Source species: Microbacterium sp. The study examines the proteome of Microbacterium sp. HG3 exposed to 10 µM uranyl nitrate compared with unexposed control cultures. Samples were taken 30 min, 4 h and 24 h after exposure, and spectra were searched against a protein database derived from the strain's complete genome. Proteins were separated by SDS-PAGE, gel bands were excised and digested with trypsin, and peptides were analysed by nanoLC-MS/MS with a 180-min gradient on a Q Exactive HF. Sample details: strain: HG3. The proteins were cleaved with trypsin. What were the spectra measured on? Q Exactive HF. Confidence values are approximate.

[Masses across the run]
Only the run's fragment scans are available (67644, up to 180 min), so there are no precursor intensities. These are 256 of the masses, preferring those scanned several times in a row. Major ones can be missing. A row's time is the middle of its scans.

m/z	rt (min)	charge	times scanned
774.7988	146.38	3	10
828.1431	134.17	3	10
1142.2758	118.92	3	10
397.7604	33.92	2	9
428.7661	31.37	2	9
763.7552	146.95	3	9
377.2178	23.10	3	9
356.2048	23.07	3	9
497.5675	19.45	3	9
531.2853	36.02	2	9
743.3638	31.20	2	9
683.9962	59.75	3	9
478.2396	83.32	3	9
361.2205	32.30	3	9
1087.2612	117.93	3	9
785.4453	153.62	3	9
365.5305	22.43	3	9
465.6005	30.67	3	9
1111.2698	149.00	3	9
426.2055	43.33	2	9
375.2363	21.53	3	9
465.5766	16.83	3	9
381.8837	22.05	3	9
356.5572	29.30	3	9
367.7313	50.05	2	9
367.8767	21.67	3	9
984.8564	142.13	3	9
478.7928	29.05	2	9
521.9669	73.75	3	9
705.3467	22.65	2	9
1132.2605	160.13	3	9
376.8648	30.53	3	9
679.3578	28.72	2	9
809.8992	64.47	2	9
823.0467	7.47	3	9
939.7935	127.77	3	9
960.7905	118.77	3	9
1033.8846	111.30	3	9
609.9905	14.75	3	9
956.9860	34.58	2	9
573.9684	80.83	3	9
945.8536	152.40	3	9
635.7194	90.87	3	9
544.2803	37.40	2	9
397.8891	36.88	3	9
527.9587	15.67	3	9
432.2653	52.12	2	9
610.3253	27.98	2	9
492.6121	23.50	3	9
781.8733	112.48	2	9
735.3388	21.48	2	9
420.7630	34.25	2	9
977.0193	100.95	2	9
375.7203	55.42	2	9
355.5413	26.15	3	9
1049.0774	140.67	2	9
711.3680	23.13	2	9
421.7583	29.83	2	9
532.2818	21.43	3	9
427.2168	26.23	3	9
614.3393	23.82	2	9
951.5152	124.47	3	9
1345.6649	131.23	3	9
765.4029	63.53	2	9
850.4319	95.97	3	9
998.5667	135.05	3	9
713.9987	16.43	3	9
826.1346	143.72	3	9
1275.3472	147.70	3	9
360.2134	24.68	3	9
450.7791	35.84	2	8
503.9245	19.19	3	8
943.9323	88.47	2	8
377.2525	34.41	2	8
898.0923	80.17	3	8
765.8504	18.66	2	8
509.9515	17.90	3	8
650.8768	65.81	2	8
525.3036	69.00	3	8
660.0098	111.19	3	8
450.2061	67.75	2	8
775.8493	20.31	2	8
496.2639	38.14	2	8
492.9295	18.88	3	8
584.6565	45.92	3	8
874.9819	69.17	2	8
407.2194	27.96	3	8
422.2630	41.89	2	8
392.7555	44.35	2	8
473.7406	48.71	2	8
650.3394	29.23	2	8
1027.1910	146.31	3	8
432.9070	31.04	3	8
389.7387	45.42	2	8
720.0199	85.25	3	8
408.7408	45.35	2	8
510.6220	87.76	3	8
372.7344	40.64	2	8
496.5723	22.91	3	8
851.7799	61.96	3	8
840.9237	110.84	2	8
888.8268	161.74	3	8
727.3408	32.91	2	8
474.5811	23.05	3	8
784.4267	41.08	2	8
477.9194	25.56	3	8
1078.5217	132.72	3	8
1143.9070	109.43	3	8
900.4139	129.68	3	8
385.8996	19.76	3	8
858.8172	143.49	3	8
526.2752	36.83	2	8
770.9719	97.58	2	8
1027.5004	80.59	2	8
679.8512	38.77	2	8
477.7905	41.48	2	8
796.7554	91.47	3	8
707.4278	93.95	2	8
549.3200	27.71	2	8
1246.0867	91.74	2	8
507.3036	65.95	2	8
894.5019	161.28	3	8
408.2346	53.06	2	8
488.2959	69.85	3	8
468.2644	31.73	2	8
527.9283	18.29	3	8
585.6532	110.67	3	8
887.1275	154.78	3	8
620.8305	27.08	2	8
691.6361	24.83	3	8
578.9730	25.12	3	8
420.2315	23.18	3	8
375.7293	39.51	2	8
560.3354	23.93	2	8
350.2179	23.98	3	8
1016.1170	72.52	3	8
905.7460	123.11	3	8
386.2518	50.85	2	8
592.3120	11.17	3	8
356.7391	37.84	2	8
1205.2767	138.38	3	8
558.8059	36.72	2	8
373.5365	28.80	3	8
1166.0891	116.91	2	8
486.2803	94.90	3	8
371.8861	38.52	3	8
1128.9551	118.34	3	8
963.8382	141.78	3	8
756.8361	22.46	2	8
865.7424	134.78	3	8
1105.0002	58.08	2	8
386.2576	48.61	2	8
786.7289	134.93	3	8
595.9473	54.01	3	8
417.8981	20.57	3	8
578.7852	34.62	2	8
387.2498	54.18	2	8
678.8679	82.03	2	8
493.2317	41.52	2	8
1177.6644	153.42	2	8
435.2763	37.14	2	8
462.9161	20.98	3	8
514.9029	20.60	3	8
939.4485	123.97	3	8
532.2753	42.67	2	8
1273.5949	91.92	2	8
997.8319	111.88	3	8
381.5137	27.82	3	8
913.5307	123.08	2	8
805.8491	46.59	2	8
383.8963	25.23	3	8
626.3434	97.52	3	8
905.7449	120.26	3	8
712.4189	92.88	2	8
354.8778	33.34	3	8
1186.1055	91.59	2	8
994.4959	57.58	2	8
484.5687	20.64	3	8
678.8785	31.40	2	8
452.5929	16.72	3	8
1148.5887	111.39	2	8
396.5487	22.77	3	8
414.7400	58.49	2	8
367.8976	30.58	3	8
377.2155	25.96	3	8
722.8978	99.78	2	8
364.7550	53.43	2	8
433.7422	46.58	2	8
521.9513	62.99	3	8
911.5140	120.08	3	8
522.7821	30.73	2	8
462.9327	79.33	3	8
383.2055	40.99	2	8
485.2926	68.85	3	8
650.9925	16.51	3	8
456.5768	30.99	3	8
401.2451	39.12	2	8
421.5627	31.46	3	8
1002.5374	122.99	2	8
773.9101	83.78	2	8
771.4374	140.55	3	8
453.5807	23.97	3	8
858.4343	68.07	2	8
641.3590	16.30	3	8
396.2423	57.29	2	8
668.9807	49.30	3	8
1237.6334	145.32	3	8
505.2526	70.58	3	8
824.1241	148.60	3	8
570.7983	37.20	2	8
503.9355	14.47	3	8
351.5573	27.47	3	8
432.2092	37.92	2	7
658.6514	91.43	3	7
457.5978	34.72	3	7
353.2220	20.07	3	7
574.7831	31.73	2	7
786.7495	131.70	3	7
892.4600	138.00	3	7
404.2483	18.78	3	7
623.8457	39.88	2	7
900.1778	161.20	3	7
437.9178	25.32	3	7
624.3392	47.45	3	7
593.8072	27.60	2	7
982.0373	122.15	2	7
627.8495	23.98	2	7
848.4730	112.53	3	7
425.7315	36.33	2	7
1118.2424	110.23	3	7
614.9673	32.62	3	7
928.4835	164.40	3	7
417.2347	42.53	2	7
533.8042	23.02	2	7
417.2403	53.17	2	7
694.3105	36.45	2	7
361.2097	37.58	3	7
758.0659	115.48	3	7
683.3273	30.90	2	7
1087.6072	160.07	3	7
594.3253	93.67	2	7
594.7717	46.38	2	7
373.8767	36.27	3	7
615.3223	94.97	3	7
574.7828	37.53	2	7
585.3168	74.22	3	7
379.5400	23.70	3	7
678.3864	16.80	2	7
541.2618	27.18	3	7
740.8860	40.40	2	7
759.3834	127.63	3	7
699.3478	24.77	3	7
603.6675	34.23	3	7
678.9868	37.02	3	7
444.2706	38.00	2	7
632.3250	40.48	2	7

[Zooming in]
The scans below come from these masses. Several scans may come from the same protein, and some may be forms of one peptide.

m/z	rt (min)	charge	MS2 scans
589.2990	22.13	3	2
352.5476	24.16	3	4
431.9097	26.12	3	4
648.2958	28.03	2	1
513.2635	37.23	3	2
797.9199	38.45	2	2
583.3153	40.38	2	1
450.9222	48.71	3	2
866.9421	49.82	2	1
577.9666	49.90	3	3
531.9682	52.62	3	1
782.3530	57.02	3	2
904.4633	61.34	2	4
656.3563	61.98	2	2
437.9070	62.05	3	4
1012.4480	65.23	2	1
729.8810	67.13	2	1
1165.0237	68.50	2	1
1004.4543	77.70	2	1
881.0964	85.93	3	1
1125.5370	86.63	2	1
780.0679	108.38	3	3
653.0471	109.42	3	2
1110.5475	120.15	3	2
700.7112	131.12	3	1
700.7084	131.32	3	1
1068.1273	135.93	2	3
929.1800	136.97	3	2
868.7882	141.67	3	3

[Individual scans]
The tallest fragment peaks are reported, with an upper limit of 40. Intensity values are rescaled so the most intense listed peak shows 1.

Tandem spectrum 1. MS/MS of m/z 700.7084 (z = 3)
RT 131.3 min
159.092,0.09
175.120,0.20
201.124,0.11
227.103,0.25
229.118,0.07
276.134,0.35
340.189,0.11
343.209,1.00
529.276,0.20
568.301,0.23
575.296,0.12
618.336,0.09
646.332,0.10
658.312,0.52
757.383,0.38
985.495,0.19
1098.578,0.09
Peptide matches:
1. AGFIWAPEILDIIEADPAR selected as M+3	very strong
Source protein: 3-dehydroquinate synthase (aroB, A0AAJ5VEB3, Microbacterium maritypicum)
Peak identities: 159.092 imm. W, 175.120 y1, 201.124 int. LD-CO, 227.103 int. PE, 229.118 int. LD, 276.134 b3, 340.189 int. PEI, 343.209 y3, 529.276 y5, 568.301 int. PEILD, 575.296 b5, 618.336 a6, 646.332 b6, 658.312 y6, 1098.578 b10

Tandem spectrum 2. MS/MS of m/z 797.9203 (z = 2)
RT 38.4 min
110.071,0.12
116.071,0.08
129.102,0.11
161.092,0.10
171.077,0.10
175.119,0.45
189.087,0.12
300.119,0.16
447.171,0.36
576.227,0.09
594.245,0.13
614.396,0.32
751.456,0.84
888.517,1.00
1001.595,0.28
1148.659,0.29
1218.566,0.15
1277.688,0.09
Peptide matches:
1. STEEFIHHNLVLR	very strong
Source protein: 3,4-dihydroxyphenylacetate 2,3-dioxygenase (hpaD, A0ACD4B909, Microbacterium maritypicum)
Peak identities: 110.071 imm. H, 161.092 a2, 171.077 b2-H2O, 175.119 y1, 189.087 b2, 300.119 b3-H2O, 447.171 b4, 576.227 b5-H2O, 594.245 b5, 614.396 y5, 751.456 y6, 888.517 y7, 1001.595 y8, 1148.659 y9

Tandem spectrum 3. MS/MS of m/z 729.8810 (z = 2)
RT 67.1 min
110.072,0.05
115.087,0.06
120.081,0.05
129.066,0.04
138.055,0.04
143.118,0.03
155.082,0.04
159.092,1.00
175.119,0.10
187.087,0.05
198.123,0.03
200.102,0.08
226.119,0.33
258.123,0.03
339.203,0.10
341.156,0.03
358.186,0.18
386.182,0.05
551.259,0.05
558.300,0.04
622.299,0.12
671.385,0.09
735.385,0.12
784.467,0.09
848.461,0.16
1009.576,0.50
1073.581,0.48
Peptide matches:
1. AGAWPQLLATM[+15.9949]QR	very strong
Source protein: 3-dehydroquinate synthase (aroB, A0AAJ5VEB3, Microbacterium maritypicum)
Peak identities: 129.066 b2, 159.092 imm. W, 175.119 y1, 198.123 int. PQ-CO, 200.102 b3, 226.119 int. PQ, 258.123 int. AW, 339.203 int. PQL, 358.186 a4, 386.182 b4, 551.259 y4, 558.300 y5-CH4SO, 622.299 y5, 671.385 y6-CH4SO, 735.385 y6, 784.467 y7-CH4SO, 848.461 y7, 1009.576 y9-CH4SO, 1073.581 y9

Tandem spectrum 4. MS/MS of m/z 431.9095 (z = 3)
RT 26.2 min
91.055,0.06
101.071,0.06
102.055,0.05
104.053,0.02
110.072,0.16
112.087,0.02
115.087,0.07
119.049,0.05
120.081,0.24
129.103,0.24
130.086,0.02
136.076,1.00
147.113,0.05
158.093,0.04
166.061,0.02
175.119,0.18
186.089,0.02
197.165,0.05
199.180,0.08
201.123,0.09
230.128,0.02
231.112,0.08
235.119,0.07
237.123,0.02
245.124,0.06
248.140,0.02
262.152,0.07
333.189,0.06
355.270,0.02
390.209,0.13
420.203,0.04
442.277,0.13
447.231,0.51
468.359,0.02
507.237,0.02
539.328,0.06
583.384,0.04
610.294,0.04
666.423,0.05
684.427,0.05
Peptide matches:
1. KIIIDTYGGASR	very strong
Source protein: Methionine adenosyltransferase (metK, A0ACD4BAM5, Microbacterium maritypicum)
Peak identities: 112.087 imm. R-NH3, 136.076 imm. Y, 158.093 y1-NH3, 175.119 y1, 186.089 int. GGA, 245.124 y2-NH3, 262.152 y2, 333.189 y3, 355.270 b3, 390.209 y4, 447.231 y5, 468.359 b4, 583.384 b5, 610.294 y6, 666.423 b6-H2O, 684.427 b6

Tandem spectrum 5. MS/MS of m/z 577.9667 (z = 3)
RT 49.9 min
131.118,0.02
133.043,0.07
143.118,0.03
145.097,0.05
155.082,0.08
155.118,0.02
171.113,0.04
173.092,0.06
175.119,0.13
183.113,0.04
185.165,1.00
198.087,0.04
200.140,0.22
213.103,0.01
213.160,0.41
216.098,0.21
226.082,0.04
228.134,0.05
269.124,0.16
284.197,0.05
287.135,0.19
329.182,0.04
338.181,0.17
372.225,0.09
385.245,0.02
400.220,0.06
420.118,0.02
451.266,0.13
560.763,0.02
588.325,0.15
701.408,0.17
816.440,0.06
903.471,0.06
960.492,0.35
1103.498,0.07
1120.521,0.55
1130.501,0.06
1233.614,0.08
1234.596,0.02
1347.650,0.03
Peptide matches:
1. IVATNIC[+57.0215]GSDLHIYR	very strong
Peak identities: 133.043 imm. C(cam), 143.118 int. VA-CO, 145.097 int. AT-CO, 155.082 int. AT-H2O, 171.113 int. VA, 173.092 int. AT, 175.119 y1, 185.165 a2, 198.087 int. TN-H2O, 200.140 int. NI-CO, 213.160 b2, 216.098 int. TN, 228.134 int. NI, 269.124 int. ATN-H2O, 284.197 b3, 287.135 int. ATN, 329.182 int. TNI, 338.181 y2, 385.245 b4, 400.220 int. ATNI, 420.118 int. C[+57.0215]GSD, 451.266 y3, 560.763 y9^2, 588.325 y4, 701.408 y5, 816.440 y6, 903.471 y7, 960.492 y8, 1103.498 y9-NH3, 1120.521 y9, 1233.614 y10, 1347.650 y11

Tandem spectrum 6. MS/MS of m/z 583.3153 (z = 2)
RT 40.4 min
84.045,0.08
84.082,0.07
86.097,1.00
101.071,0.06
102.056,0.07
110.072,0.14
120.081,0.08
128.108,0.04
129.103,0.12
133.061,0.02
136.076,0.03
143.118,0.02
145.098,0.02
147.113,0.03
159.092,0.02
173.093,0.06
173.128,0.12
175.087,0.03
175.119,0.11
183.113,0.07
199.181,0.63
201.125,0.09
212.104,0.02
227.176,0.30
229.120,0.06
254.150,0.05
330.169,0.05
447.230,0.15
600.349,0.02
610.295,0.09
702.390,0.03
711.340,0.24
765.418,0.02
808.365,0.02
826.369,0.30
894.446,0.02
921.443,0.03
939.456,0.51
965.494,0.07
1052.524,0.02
Relative to scan 4, the neutral mass is about 128.09 Da lighter. The peaks in common include scan 4's y1, y5 and y6. Moved by the same mass: that scan's b3 to 227.176 (b2 here).
Peptide matches:
1. IIIDTYGGASR	very strong
Source protein: Methionine adenosyltransferase (metK, A0ACD4BAM5, Microbacterium maritypicum)
Peak identities: 86.097 imm. L/I, 136.076 imm. Y, 175.119 y1, 199.181 a2, 201.125 int. ID-CO, 227.176 b2, 229.120 int. ID, 330.169 int. IDT, 447.230 y5, 610.295 y6, 711.340 y7, 808.365 y8-H2O, 826.369 y8, 921.443 y9-H2O, 939.456 y9, 1052.524 y10

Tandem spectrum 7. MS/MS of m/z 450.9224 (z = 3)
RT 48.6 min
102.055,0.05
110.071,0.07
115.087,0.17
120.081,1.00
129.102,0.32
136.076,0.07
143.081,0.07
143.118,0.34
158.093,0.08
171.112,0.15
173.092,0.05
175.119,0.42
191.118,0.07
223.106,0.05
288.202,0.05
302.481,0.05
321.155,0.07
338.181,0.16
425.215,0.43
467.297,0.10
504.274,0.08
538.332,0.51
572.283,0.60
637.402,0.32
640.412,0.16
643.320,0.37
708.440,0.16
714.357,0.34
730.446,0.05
Peptide matches:
1. KGPIAAVAAFSYR	very strong
Source protein: 3,4-dihydroxyphenylacetate 2,3-dioxygenase (hpaD, A0ACD4B909, Microbacterium maritypicum)
Peak identities: 115.087 int. AA-CO, 120.081 imm. F, 136.076 imm. Y, 143.081 int. AA, 143.118 int. AV-CO, 158.093 y1-NH3, 171.112 int. AV, 175.119 y1, 321.155 y2-NH3, 338.181 y2, 425.215 y3, 467.297 b5, 538.332 b6, 572.283 y4, 637.402 b7, 643.320 y5, 708.440 b8, 714.357 y6

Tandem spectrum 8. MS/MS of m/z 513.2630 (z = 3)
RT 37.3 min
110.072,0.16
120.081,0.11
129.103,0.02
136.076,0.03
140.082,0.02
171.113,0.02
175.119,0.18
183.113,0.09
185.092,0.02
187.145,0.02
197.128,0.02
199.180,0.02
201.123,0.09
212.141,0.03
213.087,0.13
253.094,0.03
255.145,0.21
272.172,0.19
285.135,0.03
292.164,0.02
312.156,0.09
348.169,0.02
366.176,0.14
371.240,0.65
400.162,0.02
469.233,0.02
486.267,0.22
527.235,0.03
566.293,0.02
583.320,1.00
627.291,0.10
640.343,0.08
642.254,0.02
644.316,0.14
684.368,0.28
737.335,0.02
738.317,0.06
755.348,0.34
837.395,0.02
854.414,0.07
Peptide matches:
1. LDHFNQVTPDVPR	very strong
Source protein: 3,4-dihydroxyphenylacetate 2,3-dioxygenase (hpaD, A0ACD4B909, Microbacterium maritypicum)
Peak identities: 110.072 imm. H, 120.081 imm. F, 175.119 y1, 185.092 int. PD-CO, 197.128 int. VP, 201.123 a2, 213.087 int. PD, 253.094 int. DH, 255.145 y2-NH3, 272.172 y2, 285.135 int. HF, 292.164 y5^2, 312.156 int. PDV, 348.169 b3-H2O, 366.176 b3, 371.240 y3, 400.162 int. DHF, 486.267 y4, 527.235 int. HFNQ, 566.293 y5-NH3, 583.320 y5, 627.291 b5, 684.368 y6, 737.335 b6-H2O, 738.317 b6-NH3, 755.348 b6, 837.395 b7-NH3, 854.414 b7

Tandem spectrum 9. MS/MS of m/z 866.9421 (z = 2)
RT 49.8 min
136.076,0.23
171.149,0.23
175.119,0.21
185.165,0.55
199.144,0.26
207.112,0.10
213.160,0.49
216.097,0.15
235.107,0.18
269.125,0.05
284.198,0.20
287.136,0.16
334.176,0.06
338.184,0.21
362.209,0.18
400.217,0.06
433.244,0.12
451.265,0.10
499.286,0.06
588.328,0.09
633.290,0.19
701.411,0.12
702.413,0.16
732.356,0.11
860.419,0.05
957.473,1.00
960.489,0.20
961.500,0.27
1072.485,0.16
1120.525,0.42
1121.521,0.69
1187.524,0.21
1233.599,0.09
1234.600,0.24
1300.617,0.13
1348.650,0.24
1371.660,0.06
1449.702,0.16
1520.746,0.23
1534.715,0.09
Relative to scan 5, the neutral mass is about 0.99 Da heavier. Shared peaks include that scan's y1, y2, y3, y4, y5, y8, y9 and y10. Moved by the same mass: that scan's y11 to 1348.650.
Peptide matches:
1. IVATN[+0.9840]IC[+57.0215]GSDLHIYR	weak
2. IVATNIC[+57.0215]GSDLHIYR selected as M+1	very weak
Peak identities for the first candidate: 136.076 imm. Y, 175.119 y1, 185.165 a2, 213.160 b2, 284.198 b3, 338.184 y2, 451.265 y3, 588.328 y4, 633.290 b12-NH3^2, 701.411 y5, 960.489 y8, 1120.525 y9, 1233.599 y10, 1348.650 y11, 1449.702 y12, 1520.746 y13

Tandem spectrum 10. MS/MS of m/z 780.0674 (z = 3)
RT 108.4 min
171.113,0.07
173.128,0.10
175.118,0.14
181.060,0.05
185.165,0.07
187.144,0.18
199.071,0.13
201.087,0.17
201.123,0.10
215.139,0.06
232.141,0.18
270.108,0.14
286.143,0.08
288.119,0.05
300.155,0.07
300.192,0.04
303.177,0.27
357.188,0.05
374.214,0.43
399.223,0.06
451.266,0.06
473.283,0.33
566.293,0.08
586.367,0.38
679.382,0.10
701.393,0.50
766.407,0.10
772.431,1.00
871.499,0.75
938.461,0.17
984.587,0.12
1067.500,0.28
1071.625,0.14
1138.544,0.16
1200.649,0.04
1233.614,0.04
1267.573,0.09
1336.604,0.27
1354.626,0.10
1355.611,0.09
Peptide matches:
1. LTVHDLSGDEAESLVADLVAAGR	very strong
Peak identities: 171.113 int. VA, 173.128 int. TV-CO, 175.118 y1, 187.144 a2, 201.087 int. EA, 201.123 int. TV, 215.139 b2, 232.141 y2, 270.108 int. AES-H2O, 288.119 int. AES, 300.155 int. ADL, 300.192 int. SLV, 303.177 y3, 357.188 y4-NH3, 374.214 y4, 399.223 int. LVAD, 451.266 b4, 473.283 y5, 566.293 b5, 586.367 y6, 679.382 b6, 701.393 y7, 766.407 b7, 772.431 y8, 871.499 y9, 938.461 b9, 984.587 y10, 1067.500 b10, 1071.625 y11, 1138.544 b11, 1200.649 y12, 1267.573 b12, 1336.604 b13-H2O

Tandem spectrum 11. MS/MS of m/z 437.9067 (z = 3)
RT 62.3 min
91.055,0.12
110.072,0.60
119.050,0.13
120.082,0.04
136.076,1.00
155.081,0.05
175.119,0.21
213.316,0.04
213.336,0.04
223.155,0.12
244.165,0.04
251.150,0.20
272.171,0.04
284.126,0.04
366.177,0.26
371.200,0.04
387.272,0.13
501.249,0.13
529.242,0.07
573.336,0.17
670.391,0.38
Peptide matches:
1. YDLHIPGELVR	very strong
Source protein: 3,4-dihydroxyphenylacetate 2,3-dioxygenase (hpaD, A0ACD4B909, Microbacterium maritypicum)
Peak identities: 110.072 imm. H, 136.076 imm. Y, 155.081 int. PG, 175.119 y1, 223.155 int. LH-CO, 251.150 int. LH, 284.126 int. PGE, 366.177 int. DLH, 387.272 y3, 501.249 a4, 529.242 b4, 573.336 y5, 670.391 y6

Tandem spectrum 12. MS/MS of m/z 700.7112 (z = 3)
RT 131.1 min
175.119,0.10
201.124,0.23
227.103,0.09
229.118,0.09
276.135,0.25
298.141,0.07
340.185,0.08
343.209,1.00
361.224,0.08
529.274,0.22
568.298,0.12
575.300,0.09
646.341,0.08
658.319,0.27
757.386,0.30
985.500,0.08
Peptide matches:
1. AGFIWAPEILDIIEADPAR selected as M+3	strong
Source protein: 3-dehydroquinate synthase (aroB, A0AAJ5VEB3, Microbacterium maritypicum)
Peak identities: 175.119 y1, 201.124 int. LD-CO, 227.103 int. PE, 229.118 int. LD, 276.135 b3, 298.141 int. APE, 340.185 int. PEI, 343.209 y3, 529.274 y5, 568.298 int. PEILD, 575.300 b5, 646.341 b6, 658.319 y6

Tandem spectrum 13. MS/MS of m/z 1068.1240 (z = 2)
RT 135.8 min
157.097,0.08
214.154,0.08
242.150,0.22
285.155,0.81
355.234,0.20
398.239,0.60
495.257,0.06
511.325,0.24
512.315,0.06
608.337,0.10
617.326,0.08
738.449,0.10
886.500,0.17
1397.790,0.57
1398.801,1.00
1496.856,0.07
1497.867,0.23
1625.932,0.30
Peptide matches:
1. GVQLIQVPTTVLGLVDAAVGGK	strong
Source protein: 3-dehydroquinate synthase (aroB, A0AAJ5VEB3, Microbacterium maritypicum)
Peak identities: 157.097 b2, 214.154 int. QL-CO, 242.150 int. QL, 285.155 b3, 355.234 int. QLI, 398.239 b4, 511.325 b5, 617.326 y7, 738.449 b7, 886.500 y10, 1397.790 y15, 1496.856 y16

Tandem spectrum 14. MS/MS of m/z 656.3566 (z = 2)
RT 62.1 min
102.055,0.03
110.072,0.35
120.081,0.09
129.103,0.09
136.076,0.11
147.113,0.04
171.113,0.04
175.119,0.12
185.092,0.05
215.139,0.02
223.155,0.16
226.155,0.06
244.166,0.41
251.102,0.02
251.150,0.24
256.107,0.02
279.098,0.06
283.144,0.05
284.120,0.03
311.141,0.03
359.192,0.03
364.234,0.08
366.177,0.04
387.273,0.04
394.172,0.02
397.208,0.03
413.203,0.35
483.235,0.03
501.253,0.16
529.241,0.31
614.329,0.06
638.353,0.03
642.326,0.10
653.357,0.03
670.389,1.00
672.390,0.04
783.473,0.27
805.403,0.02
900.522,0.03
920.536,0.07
Same neutral mass as scan 11, at another charge and at about the same time. Shared peaks include scan 11's b4, y1, y3 and y6.
Peptide matches:
1. YDLHIPGELVR	very strong
Source protein: 3,4-dihydroxyphenylacetate 2,3-dioxygenase (hpaD, A0ACD4B909, Microbacterium maritypicum)
Peak identities: 102.055 imm. E, 110.072 imm. H, 136.076 imm. Y, 175.119 y1, 223.155 int. LH-CO, 251.102 a2, 251.150 int. LH, 279.098 b2, 364.234 int. LHI, 366.177 int. DLH, 387.273 y3, 397.208 int. IPGE, 529.241 b4, 614.329 a5, 642.326 b5, 653.357 y6-NH3, 670.389 y6, 783.473 y7, 920.536 y8

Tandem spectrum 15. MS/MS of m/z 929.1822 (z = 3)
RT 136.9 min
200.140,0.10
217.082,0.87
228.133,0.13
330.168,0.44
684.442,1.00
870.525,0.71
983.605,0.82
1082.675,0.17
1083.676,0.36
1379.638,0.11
Peptide matches:
1. SELFSVDSLRDAGVNLVIWPVSLLR	strong
Peak identities: 200.140 int. NL-CO, 217.082 b2, 228.133 int. NL, 330.168 b3, 684.442 y6, 870.525 y7, 983.605 y8, 1082.675 y9

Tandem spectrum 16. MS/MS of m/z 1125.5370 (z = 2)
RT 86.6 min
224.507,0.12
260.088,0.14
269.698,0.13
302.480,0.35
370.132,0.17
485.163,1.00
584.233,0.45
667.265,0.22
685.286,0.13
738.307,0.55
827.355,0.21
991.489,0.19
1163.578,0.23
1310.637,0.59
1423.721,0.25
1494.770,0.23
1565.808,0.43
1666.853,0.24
Peptide matches:
1. AN[-17.0265]GSGDVTAALFTAHYVETGSAK	very weak
Source protein: pyridoxal kinase (pdxY, A0AAJ6ARE8, Microbacterium maritypicum), if the peptide is right
Peak identities: 260.088 int. SGD, 370.132 b5, 485.163 b6, 584.233 b7, 667.265 b8-H2O, 685.286 b8, 738.307 b9-H2O, 827.355 b10, 991.489 y9, 1163.578 y11, 1310.637 y12, 1423.721 y13, 1494.770 y14, 1565.808 y15, 1666.853 y16

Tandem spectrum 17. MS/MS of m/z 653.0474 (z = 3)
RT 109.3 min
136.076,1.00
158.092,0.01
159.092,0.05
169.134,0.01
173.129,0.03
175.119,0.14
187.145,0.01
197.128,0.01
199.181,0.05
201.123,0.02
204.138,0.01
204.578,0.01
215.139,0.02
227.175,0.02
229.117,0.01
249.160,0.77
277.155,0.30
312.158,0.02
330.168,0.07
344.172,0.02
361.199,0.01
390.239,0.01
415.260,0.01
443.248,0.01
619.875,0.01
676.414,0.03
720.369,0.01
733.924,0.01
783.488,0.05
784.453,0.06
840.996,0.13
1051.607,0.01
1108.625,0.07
Peptide matches:
1. YLLTDLIGERPLVIWR	very strong
Peak identities: 136.076 imm. Y, 158.092 y1-NH3, 159.092 imm. W, 175.119 y1, 187.145 int. LT-CO, 197.128 int. LT-H2O, 199.181 int. LL-CO, 201.123 int. DL-CO, 215.139 int. LT, 227.175 int. LL, 229.117 int. DL, 249.160 a2, 277.155 b2, 312.158 int. LTD-H2O, 330.168 int. LTD, 344.172 y2-NH3, 361.199 y2, 390.239 b3, 443.248 int. LLTD, 619.875 y10^2, 676.414 y11^2, 733.924 y12^2, 783.488 y6, 784.453 y13^2, 840.996 y14^2, 1051.607 y8-NH3, 1108.625 y9-NH3

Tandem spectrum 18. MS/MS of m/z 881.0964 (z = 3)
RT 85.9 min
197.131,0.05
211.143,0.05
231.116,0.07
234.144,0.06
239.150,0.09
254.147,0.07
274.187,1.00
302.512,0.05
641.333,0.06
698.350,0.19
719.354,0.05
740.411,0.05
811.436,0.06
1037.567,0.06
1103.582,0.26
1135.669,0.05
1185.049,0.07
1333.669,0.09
Peptide matches:
1. VRTPEDLDRAVEFYTELGC[+57.0215]DVR selected as M+1	weak
Source protein: 3,4-dihydroxyphenylacetate 2,3-dioxygenase (hpaD, A0ACD4B909, Microbacterium maritypicum), if the peptide is right
Peak identities: 239.150 b2-NH3, 274.187 y2, 698.350 b6, 719.354 y6, 811.436 b7

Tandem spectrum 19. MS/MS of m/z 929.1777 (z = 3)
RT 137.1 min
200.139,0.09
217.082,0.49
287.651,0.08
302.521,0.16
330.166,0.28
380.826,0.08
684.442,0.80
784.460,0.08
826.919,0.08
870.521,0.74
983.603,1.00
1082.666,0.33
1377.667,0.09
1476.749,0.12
Same precursor as scan 15 and at about the same time. The peaks in common include that scan's b2, b3, y6, y7, y8 and y9.
Peptide matches:
1. SELFSVDSLRDAGVNLVIWPVSLLR	strong
Peak identities: 217.082 b2, 330.166 b3, 684.442 y6, 870.521 y7, 983.603 y8, 1082.666 y9, 1377.667 b13

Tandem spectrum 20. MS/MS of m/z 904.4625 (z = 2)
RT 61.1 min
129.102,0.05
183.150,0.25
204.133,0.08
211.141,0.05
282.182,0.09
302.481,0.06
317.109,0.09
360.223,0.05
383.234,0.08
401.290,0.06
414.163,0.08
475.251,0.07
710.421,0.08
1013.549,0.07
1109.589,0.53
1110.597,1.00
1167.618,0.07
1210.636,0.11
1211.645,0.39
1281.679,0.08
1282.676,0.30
Peptide matches:
1. SDNPIATPQSSPPDILR	strong
Source protein: 3,4-dihydroxyphenylacetate 2,3-dioxygenase (hpaD, A0ACD4B909, Microbacterium maritypicum)
Peak identities: 282.182 int. PIA, 317.109 b3, 401.290 y3, 414.163 b4, 710.421 y6, 1109.589 y10, 1210.636 y11, 1281.679 y12

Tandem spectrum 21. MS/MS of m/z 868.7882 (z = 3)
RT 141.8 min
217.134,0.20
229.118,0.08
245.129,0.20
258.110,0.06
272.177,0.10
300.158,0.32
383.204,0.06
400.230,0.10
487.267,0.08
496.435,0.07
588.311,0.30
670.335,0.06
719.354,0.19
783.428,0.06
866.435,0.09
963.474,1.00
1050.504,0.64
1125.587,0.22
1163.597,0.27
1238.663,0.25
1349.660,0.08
Peptide matches: no confident match

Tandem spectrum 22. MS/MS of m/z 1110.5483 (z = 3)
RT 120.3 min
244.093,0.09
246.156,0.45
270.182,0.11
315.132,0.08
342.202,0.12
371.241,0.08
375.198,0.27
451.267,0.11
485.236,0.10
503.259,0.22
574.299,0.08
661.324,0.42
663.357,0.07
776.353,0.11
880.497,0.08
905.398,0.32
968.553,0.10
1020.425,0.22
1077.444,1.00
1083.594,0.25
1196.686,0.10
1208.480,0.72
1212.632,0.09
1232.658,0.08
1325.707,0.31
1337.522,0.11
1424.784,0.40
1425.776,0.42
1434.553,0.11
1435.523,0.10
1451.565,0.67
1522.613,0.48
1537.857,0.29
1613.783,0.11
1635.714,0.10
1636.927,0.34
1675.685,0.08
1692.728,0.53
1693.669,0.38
Peptide matches:
1. ITGIAQRLDDLEVLVGLANEMGDEDSAQEAR selected as M+1	strong
Peak identities: 244.093 int. NE, 246.156 y2, 270.182 int. LVG, 315.132 int. ANE, 342.202 int. LEV, 375.198 y3, 503.259 y4, 574.299 y5, 661.324 y6, 663.357 b12^2, 776.353 y7, 905.398 y8, 968.553 b9, 1020.425 y9, 1077.444 y10, 1083.594 b10, 1208.480 y11, 1212.632 b23^2, 1325.707 b12, 1337.522 y12, 1424.784 b13, 1425.776 b13 M+1, 1434.553 y13-NH3, 1451.565 y13, 1522.613 y14, 1537.857 b14, 1635.714 y15, 1636.927 b15, 1675.685 y16-NH3, 1692.728 y16

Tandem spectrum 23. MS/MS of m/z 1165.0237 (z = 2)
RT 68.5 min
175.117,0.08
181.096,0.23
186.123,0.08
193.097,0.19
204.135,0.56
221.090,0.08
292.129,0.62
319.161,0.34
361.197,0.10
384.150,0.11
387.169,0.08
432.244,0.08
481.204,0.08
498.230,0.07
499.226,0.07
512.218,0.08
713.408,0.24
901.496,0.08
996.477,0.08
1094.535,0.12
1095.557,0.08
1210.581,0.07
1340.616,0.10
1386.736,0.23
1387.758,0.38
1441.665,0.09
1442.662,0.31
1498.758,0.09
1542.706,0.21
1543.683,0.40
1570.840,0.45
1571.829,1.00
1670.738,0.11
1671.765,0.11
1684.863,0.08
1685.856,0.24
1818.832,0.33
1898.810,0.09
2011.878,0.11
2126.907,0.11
Peptide matches:
1. GYYQFQTTMDVDRYEIDGK	very strong
Peak identities: 186.123 y2-H2O, 193.097 a2, 204.135 y2, 221.090 b2, 319.161 y3, 384.150 b3, 432.244 y4, 512.218 b4, 1094.535 y9, 1340.616 y11, 1441.665 y12, 1542.706 y13, 1670.738 y14

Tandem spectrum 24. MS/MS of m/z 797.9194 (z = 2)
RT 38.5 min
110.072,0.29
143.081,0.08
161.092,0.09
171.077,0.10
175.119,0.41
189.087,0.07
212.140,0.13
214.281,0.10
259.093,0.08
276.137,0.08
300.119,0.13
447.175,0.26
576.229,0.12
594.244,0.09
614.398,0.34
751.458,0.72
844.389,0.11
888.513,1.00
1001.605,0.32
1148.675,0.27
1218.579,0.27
Same precursor as scan 2 and at about the same time. The peaks in common include that scan's b4, b5, y1, y5, y6, y7, y8 and y9.
Peptide matches:
1. STEEFIHHNLVLR	very strong
Source protein: 3,4-dihydroxyphenylacetate 2,3-dioxygenase (hpaD, A0ACD4B909, Microbacterium maritypicum)
Peak identities: 110.072 imm. H, 161.092 a2, 171.077 b2-H2O, 175.119 y1, 189.087 b2, 259.093 int. EE, 300.119 b3-H2O, 447.175 b4, 576.229 b5-H2O, 594.244 b5, 614.398 y5, 751.458 y6, 844.389 b7, 888.513 y7, 1001.605 y8, 1148.675 y9

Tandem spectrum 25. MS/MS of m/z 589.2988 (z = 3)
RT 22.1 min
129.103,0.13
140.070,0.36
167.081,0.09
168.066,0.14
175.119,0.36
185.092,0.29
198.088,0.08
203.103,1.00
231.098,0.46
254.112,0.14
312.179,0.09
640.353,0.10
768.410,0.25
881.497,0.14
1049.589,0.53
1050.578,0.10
Peptide matches:
1. TEGSAPSSPALQNTIHR	strong
Peak identities: 167.081 int. PS-H2O, 175.119 y1, 185.092 int. PS, 203.103 a2, 231.098 b2, 312.179 y2, 640.353 y5, 768.410 y6, 881.497 y7, 1049.589 y9

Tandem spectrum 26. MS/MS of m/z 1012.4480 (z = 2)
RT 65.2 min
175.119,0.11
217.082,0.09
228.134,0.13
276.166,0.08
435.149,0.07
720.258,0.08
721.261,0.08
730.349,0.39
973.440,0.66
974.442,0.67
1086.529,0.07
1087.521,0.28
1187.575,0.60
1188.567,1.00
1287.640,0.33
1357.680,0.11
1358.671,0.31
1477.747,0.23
Peptide matches:
1. TDSSEM[+15.9949]AVTIGADGFSYTR	strong
Source protein: 3,4-dihydroxyphenylacetate 2,3-dioxygenase (hpaD, A0ACD4B909, Microbacterium maritypicum)
Peak identities: 175.119 y1, 217.082 b2, 276.166 y2, 720.258 b7-H2O, 730.349 y6, 973.440 y9, 974.442 y9 M+1, 1086.529 y10, 1187.575 y11, 1357.680 y13

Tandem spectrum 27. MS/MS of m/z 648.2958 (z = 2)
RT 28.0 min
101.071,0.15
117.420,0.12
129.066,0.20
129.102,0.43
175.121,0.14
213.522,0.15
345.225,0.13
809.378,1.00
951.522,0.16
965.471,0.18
Peptide matches:
1. GASDGVGYEDAVR	strong
Source protein: Bacteriocin-protection protein, YdeI/OmpD-associated family (F6W70_01140, A0AAD3X4P4, Microbacterium maritypicum)
Peak identities: 101.071 a2, 129.066 b2, 175.121 y1, 345.225 y3, 809.378 y7, 965.471 y9

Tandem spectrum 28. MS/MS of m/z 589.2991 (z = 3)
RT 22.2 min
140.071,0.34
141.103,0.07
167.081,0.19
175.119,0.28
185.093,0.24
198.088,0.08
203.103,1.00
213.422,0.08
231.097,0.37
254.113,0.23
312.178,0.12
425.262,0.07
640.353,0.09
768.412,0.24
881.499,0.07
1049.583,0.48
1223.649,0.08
Same precursor as scan 25 and at about the same time. Shared peaks include that scan's b2, y1, y2, y5, y6, y7 and y9.
Peptide matches:
1. TEGSAPSSPALQNTIHR	very strong
Peak identities: 167.081 int. PS-H2O, 175.119 y1, 185.093 int. PS, 203.103 a2, 231.097 b2, 312.178 y2, 425.262 y3, 640.353 y5, 768.412 y6, 881.499 y7, 1049.583 y9, 1223.649 y11

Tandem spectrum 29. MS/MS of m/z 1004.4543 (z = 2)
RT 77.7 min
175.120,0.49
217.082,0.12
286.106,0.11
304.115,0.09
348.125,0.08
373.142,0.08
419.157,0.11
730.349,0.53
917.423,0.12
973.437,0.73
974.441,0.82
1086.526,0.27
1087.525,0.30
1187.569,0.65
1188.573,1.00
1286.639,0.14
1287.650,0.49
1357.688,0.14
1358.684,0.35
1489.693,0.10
Against scan 26, this peptide measures about 15.99 Da lighter. Recurring here: that scan's b2, y1, y6, y9, y10, y11 and y13.
Peptide matches:
1. TDSSEMAVTIGADGFSYTR	very strong
Source protein: 3,4-dihydroxyphenylacetate 2,3-dioxygenase (hpaD, A0ACD4B909, Microbacterium maritypicum)
Peak identities: 175.120 y1, 217.082 b2, 286.106 b3-H2O, 304.115 b3, 348.125 int. SEM, 419.157 int. SEMA, 730.349 y6, 973.437 y9, 974.441 y9 M+1, 1086.526 y10, 1087.525 y10 M+1, 1187.569 y11, 1286.639 y12, 1357.688 y13

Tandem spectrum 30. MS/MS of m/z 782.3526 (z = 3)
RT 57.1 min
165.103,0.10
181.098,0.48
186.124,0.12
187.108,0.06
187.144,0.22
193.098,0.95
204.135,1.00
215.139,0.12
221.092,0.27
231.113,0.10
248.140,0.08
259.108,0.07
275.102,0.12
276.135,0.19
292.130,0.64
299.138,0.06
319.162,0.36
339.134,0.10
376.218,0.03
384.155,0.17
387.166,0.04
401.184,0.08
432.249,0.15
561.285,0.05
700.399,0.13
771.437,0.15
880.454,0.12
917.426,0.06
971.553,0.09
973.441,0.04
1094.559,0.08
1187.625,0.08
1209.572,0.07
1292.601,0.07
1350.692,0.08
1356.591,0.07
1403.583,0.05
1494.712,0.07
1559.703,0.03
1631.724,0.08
Compared with scan 23, the neutral mass is about 16.00 Da heavier. Shared peaks include that scan's b2, b3, y2, y3, y4 and y9. Shifted by that mass: that scan's y11 to 1356.591.
Peptide matches:
1. GYYQFQTTM[+15.9949]DVDRYEIDGK	very strong
Peak identities: 186.124 y2-H2O, 187.108 y2-NH3, 193.098 a2, 204.135 y2, 221.092 b2, 248.140 int. QF-CO, 276.135 int. QF, 292.130 int. YQ, 319.162 y3, 384.155 b3, 432.249 y4, 561.285 y5, 880.454 y7, 917.426 y15^2, 1094.559 y9, 1209.572 y10, 1356.591 y11, 1494.712 y13-CH4SO
Probable co-eluting peptide: TIYSESIAPNLTAGK (2+), giving 215.139 b2, 376.218 y4, 700.399 y7, 771.437 y8, 971.553 y10, 1187.625 y12, 1350.692 y13

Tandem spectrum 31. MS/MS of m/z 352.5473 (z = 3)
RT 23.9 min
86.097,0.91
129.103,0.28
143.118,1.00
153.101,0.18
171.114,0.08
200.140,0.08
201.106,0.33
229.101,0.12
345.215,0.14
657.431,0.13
Peptide matches:
1. GLPMIAKPTK	strong
Source protein: Epimerase (PWF71_00840, A0AAJ5VBJ7, Microbacterium maritypicum)
Peak identities: 86.097 imm. L/I, 129.103 y1-H2O, 143.118 a2, 153.101 b2-H2O, 171.114 b2, 200.140 int. AK, 201.106 int. PM-CO, 229.101 int. PM, 345.215 y3, 657.431 y6

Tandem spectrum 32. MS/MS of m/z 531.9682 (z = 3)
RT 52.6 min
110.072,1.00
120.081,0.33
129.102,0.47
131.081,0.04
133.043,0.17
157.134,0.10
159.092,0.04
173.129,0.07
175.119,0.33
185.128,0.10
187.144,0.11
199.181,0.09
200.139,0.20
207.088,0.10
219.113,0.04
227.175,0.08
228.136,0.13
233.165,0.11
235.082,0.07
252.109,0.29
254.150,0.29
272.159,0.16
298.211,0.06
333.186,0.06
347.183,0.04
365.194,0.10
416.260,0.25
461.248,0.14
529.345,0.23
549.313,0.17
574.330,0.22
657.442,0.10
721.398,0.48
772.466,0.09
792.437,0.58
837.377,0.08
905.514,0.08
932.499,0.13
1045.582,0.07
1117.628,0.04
Peptide matches:
1. HNILAIC[+57.0215]DKLGALR	very strong
Source protein: 3,4-dihydroxyphenylacetate 2,3-dioxygenase (hpaD, A0ACD4B909, Microbacterium maritypicum)
Peak identities: 110.072 imm. H, 133.043 imm. C(cam), 157.134 int. LA-CO, 175.119 y1, 185.128 int. LA, 199.181 int. IL-CO, 200.139 int. NI-CO, 227.175 int. IL, 228.136 int. NI, 235.082 b2-NH3, 252.109 b2, 298.211 int. ILA, 347.183 b3-H2O, 365.194 b3, 416.260 y4, 461.248 b4-NH3, 529.345 y5, 549.313 b5, 657.442 y6, 772.466 y7, 932.499 y8, 1045.582 y9
Probable co-eluting peptide: ASIAFLQASR (2+), giving 272.159 b3, 333.186 y3, 574.330 y5, 721.398 y6, 792.437 y7, 905.514 y8

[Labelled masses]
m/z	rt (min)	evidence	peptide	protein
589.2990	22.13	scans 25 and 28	TEGSAPSSPALQNTIHR	-
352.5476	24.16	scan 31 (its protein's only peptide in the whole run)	GLPMIAKPTK	Epimerase (A0AAJ5VBJ7) (rests on one peptide)
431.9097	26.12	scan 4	KIIIDTYGGASR	metK
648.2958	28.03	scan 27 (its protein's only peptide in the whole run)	GASDGVGYEDAVR	Bacteriocin-protection protein, YdeI/OmpD-associated family (A0AAD3X4P4) (rests on one peptide)
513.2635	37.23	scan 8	LDHFNQVTPDVPR	hpaD
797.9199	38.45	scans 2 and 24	STEEFIHHNLVLR	hpaD
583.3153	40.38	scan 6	IIIDTYGGASR	metK
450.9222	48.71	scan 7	KGPIAAVAAFSYR	hpaD
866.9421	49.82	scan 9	IVATN[+0.9840]IC[+57.0215]GSDLHIYR (uncertain)	-
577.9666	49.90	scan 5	IVATNIC[+57.0215]GSDLHIYR	-
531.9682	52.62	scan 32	HNILAIC[+57.0215]DKLGALR	hpaD
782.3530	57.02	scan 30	GYYQFQTTM[+15.9949]DVDRYEIDGK	-
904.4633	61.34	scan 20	SDNPIATPQSSPPDILR	hpaD
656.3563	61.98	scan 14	YDLHIPGELVR	hpaD
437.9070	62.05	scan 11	YDLHIPGELVR	hpaD
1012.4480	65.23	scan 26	TDSSEM[+15.9949]AVTIGADGFSYTR	hpaD
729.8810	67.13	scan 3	AGAWPQLLATM[+15.9949]QR	aroB
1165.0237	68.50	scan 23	GYYQFQTTMDVDRYEIDGK	-
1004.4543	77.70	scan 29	TDSSEMAVTIGADGFSYTR	hpaD
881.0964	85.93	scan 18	VRTPEDLDRAVEFYTELGC[+57.0215]DVR selected as M+1 (uncertain)	hpaD, if the peptide is right
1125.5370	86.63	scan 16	AN[-17.0265]GSGDVTAALFTAHYVETGSAK (only a guess)	pdxY, if the peptide is right
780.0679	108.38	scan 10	LTVHDLSGDEAESLVADLVAAGR	-
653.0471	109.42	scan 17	YLLTDLIGERPLVIWR	-
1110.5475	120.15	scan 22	ITGIAQRLDDLEVLVGLANEMGDEDSAQEAR selected as M+1	-
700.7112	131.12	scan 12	AGFIWAPEILDIIEADPAR selected as M+3	aroB
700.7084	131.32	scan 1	AGFIWAPEILDIIEADPAR selected as M+3	aroB
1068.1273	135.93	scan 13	GVQLIQVPTTVLGLVDAAVGGK	aroB
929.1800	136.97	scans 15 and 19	SELFSVDSLRDAGVNLVIWPVSLLR	-
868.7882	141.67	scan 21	not assigned	-

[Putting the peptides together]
- Scans 1, 3, 12 and 13: 3 peptides of 3-dehydroquinate synthase (aroB, A0AAJ5VEB3, Microbacterium maritypicum). These scans cover residues 124-145, 191-209 and 310-322 of its 362 residues.
- Scans 2, 7, 8, 11, 14, 20, 24, 26, 29 and 32: 7 peptides of 3,4-dihydroxyphenylacetate 2,3-dioxygenase (hpaD, A0ACD4B909, Microbacterium maritypicum). These scans cover residues 24-40, 78-103, 165-188, 246-259 and 348-366 of its 387 residues. Scan 18 may belong here too.
- Scans 4 and 6: 2 peptides of Methionine adenosyltransferase (metK, A0ACD4BAM5, Microbacterium maritypicum). These scans cover residues 258-269 of its 397 residues.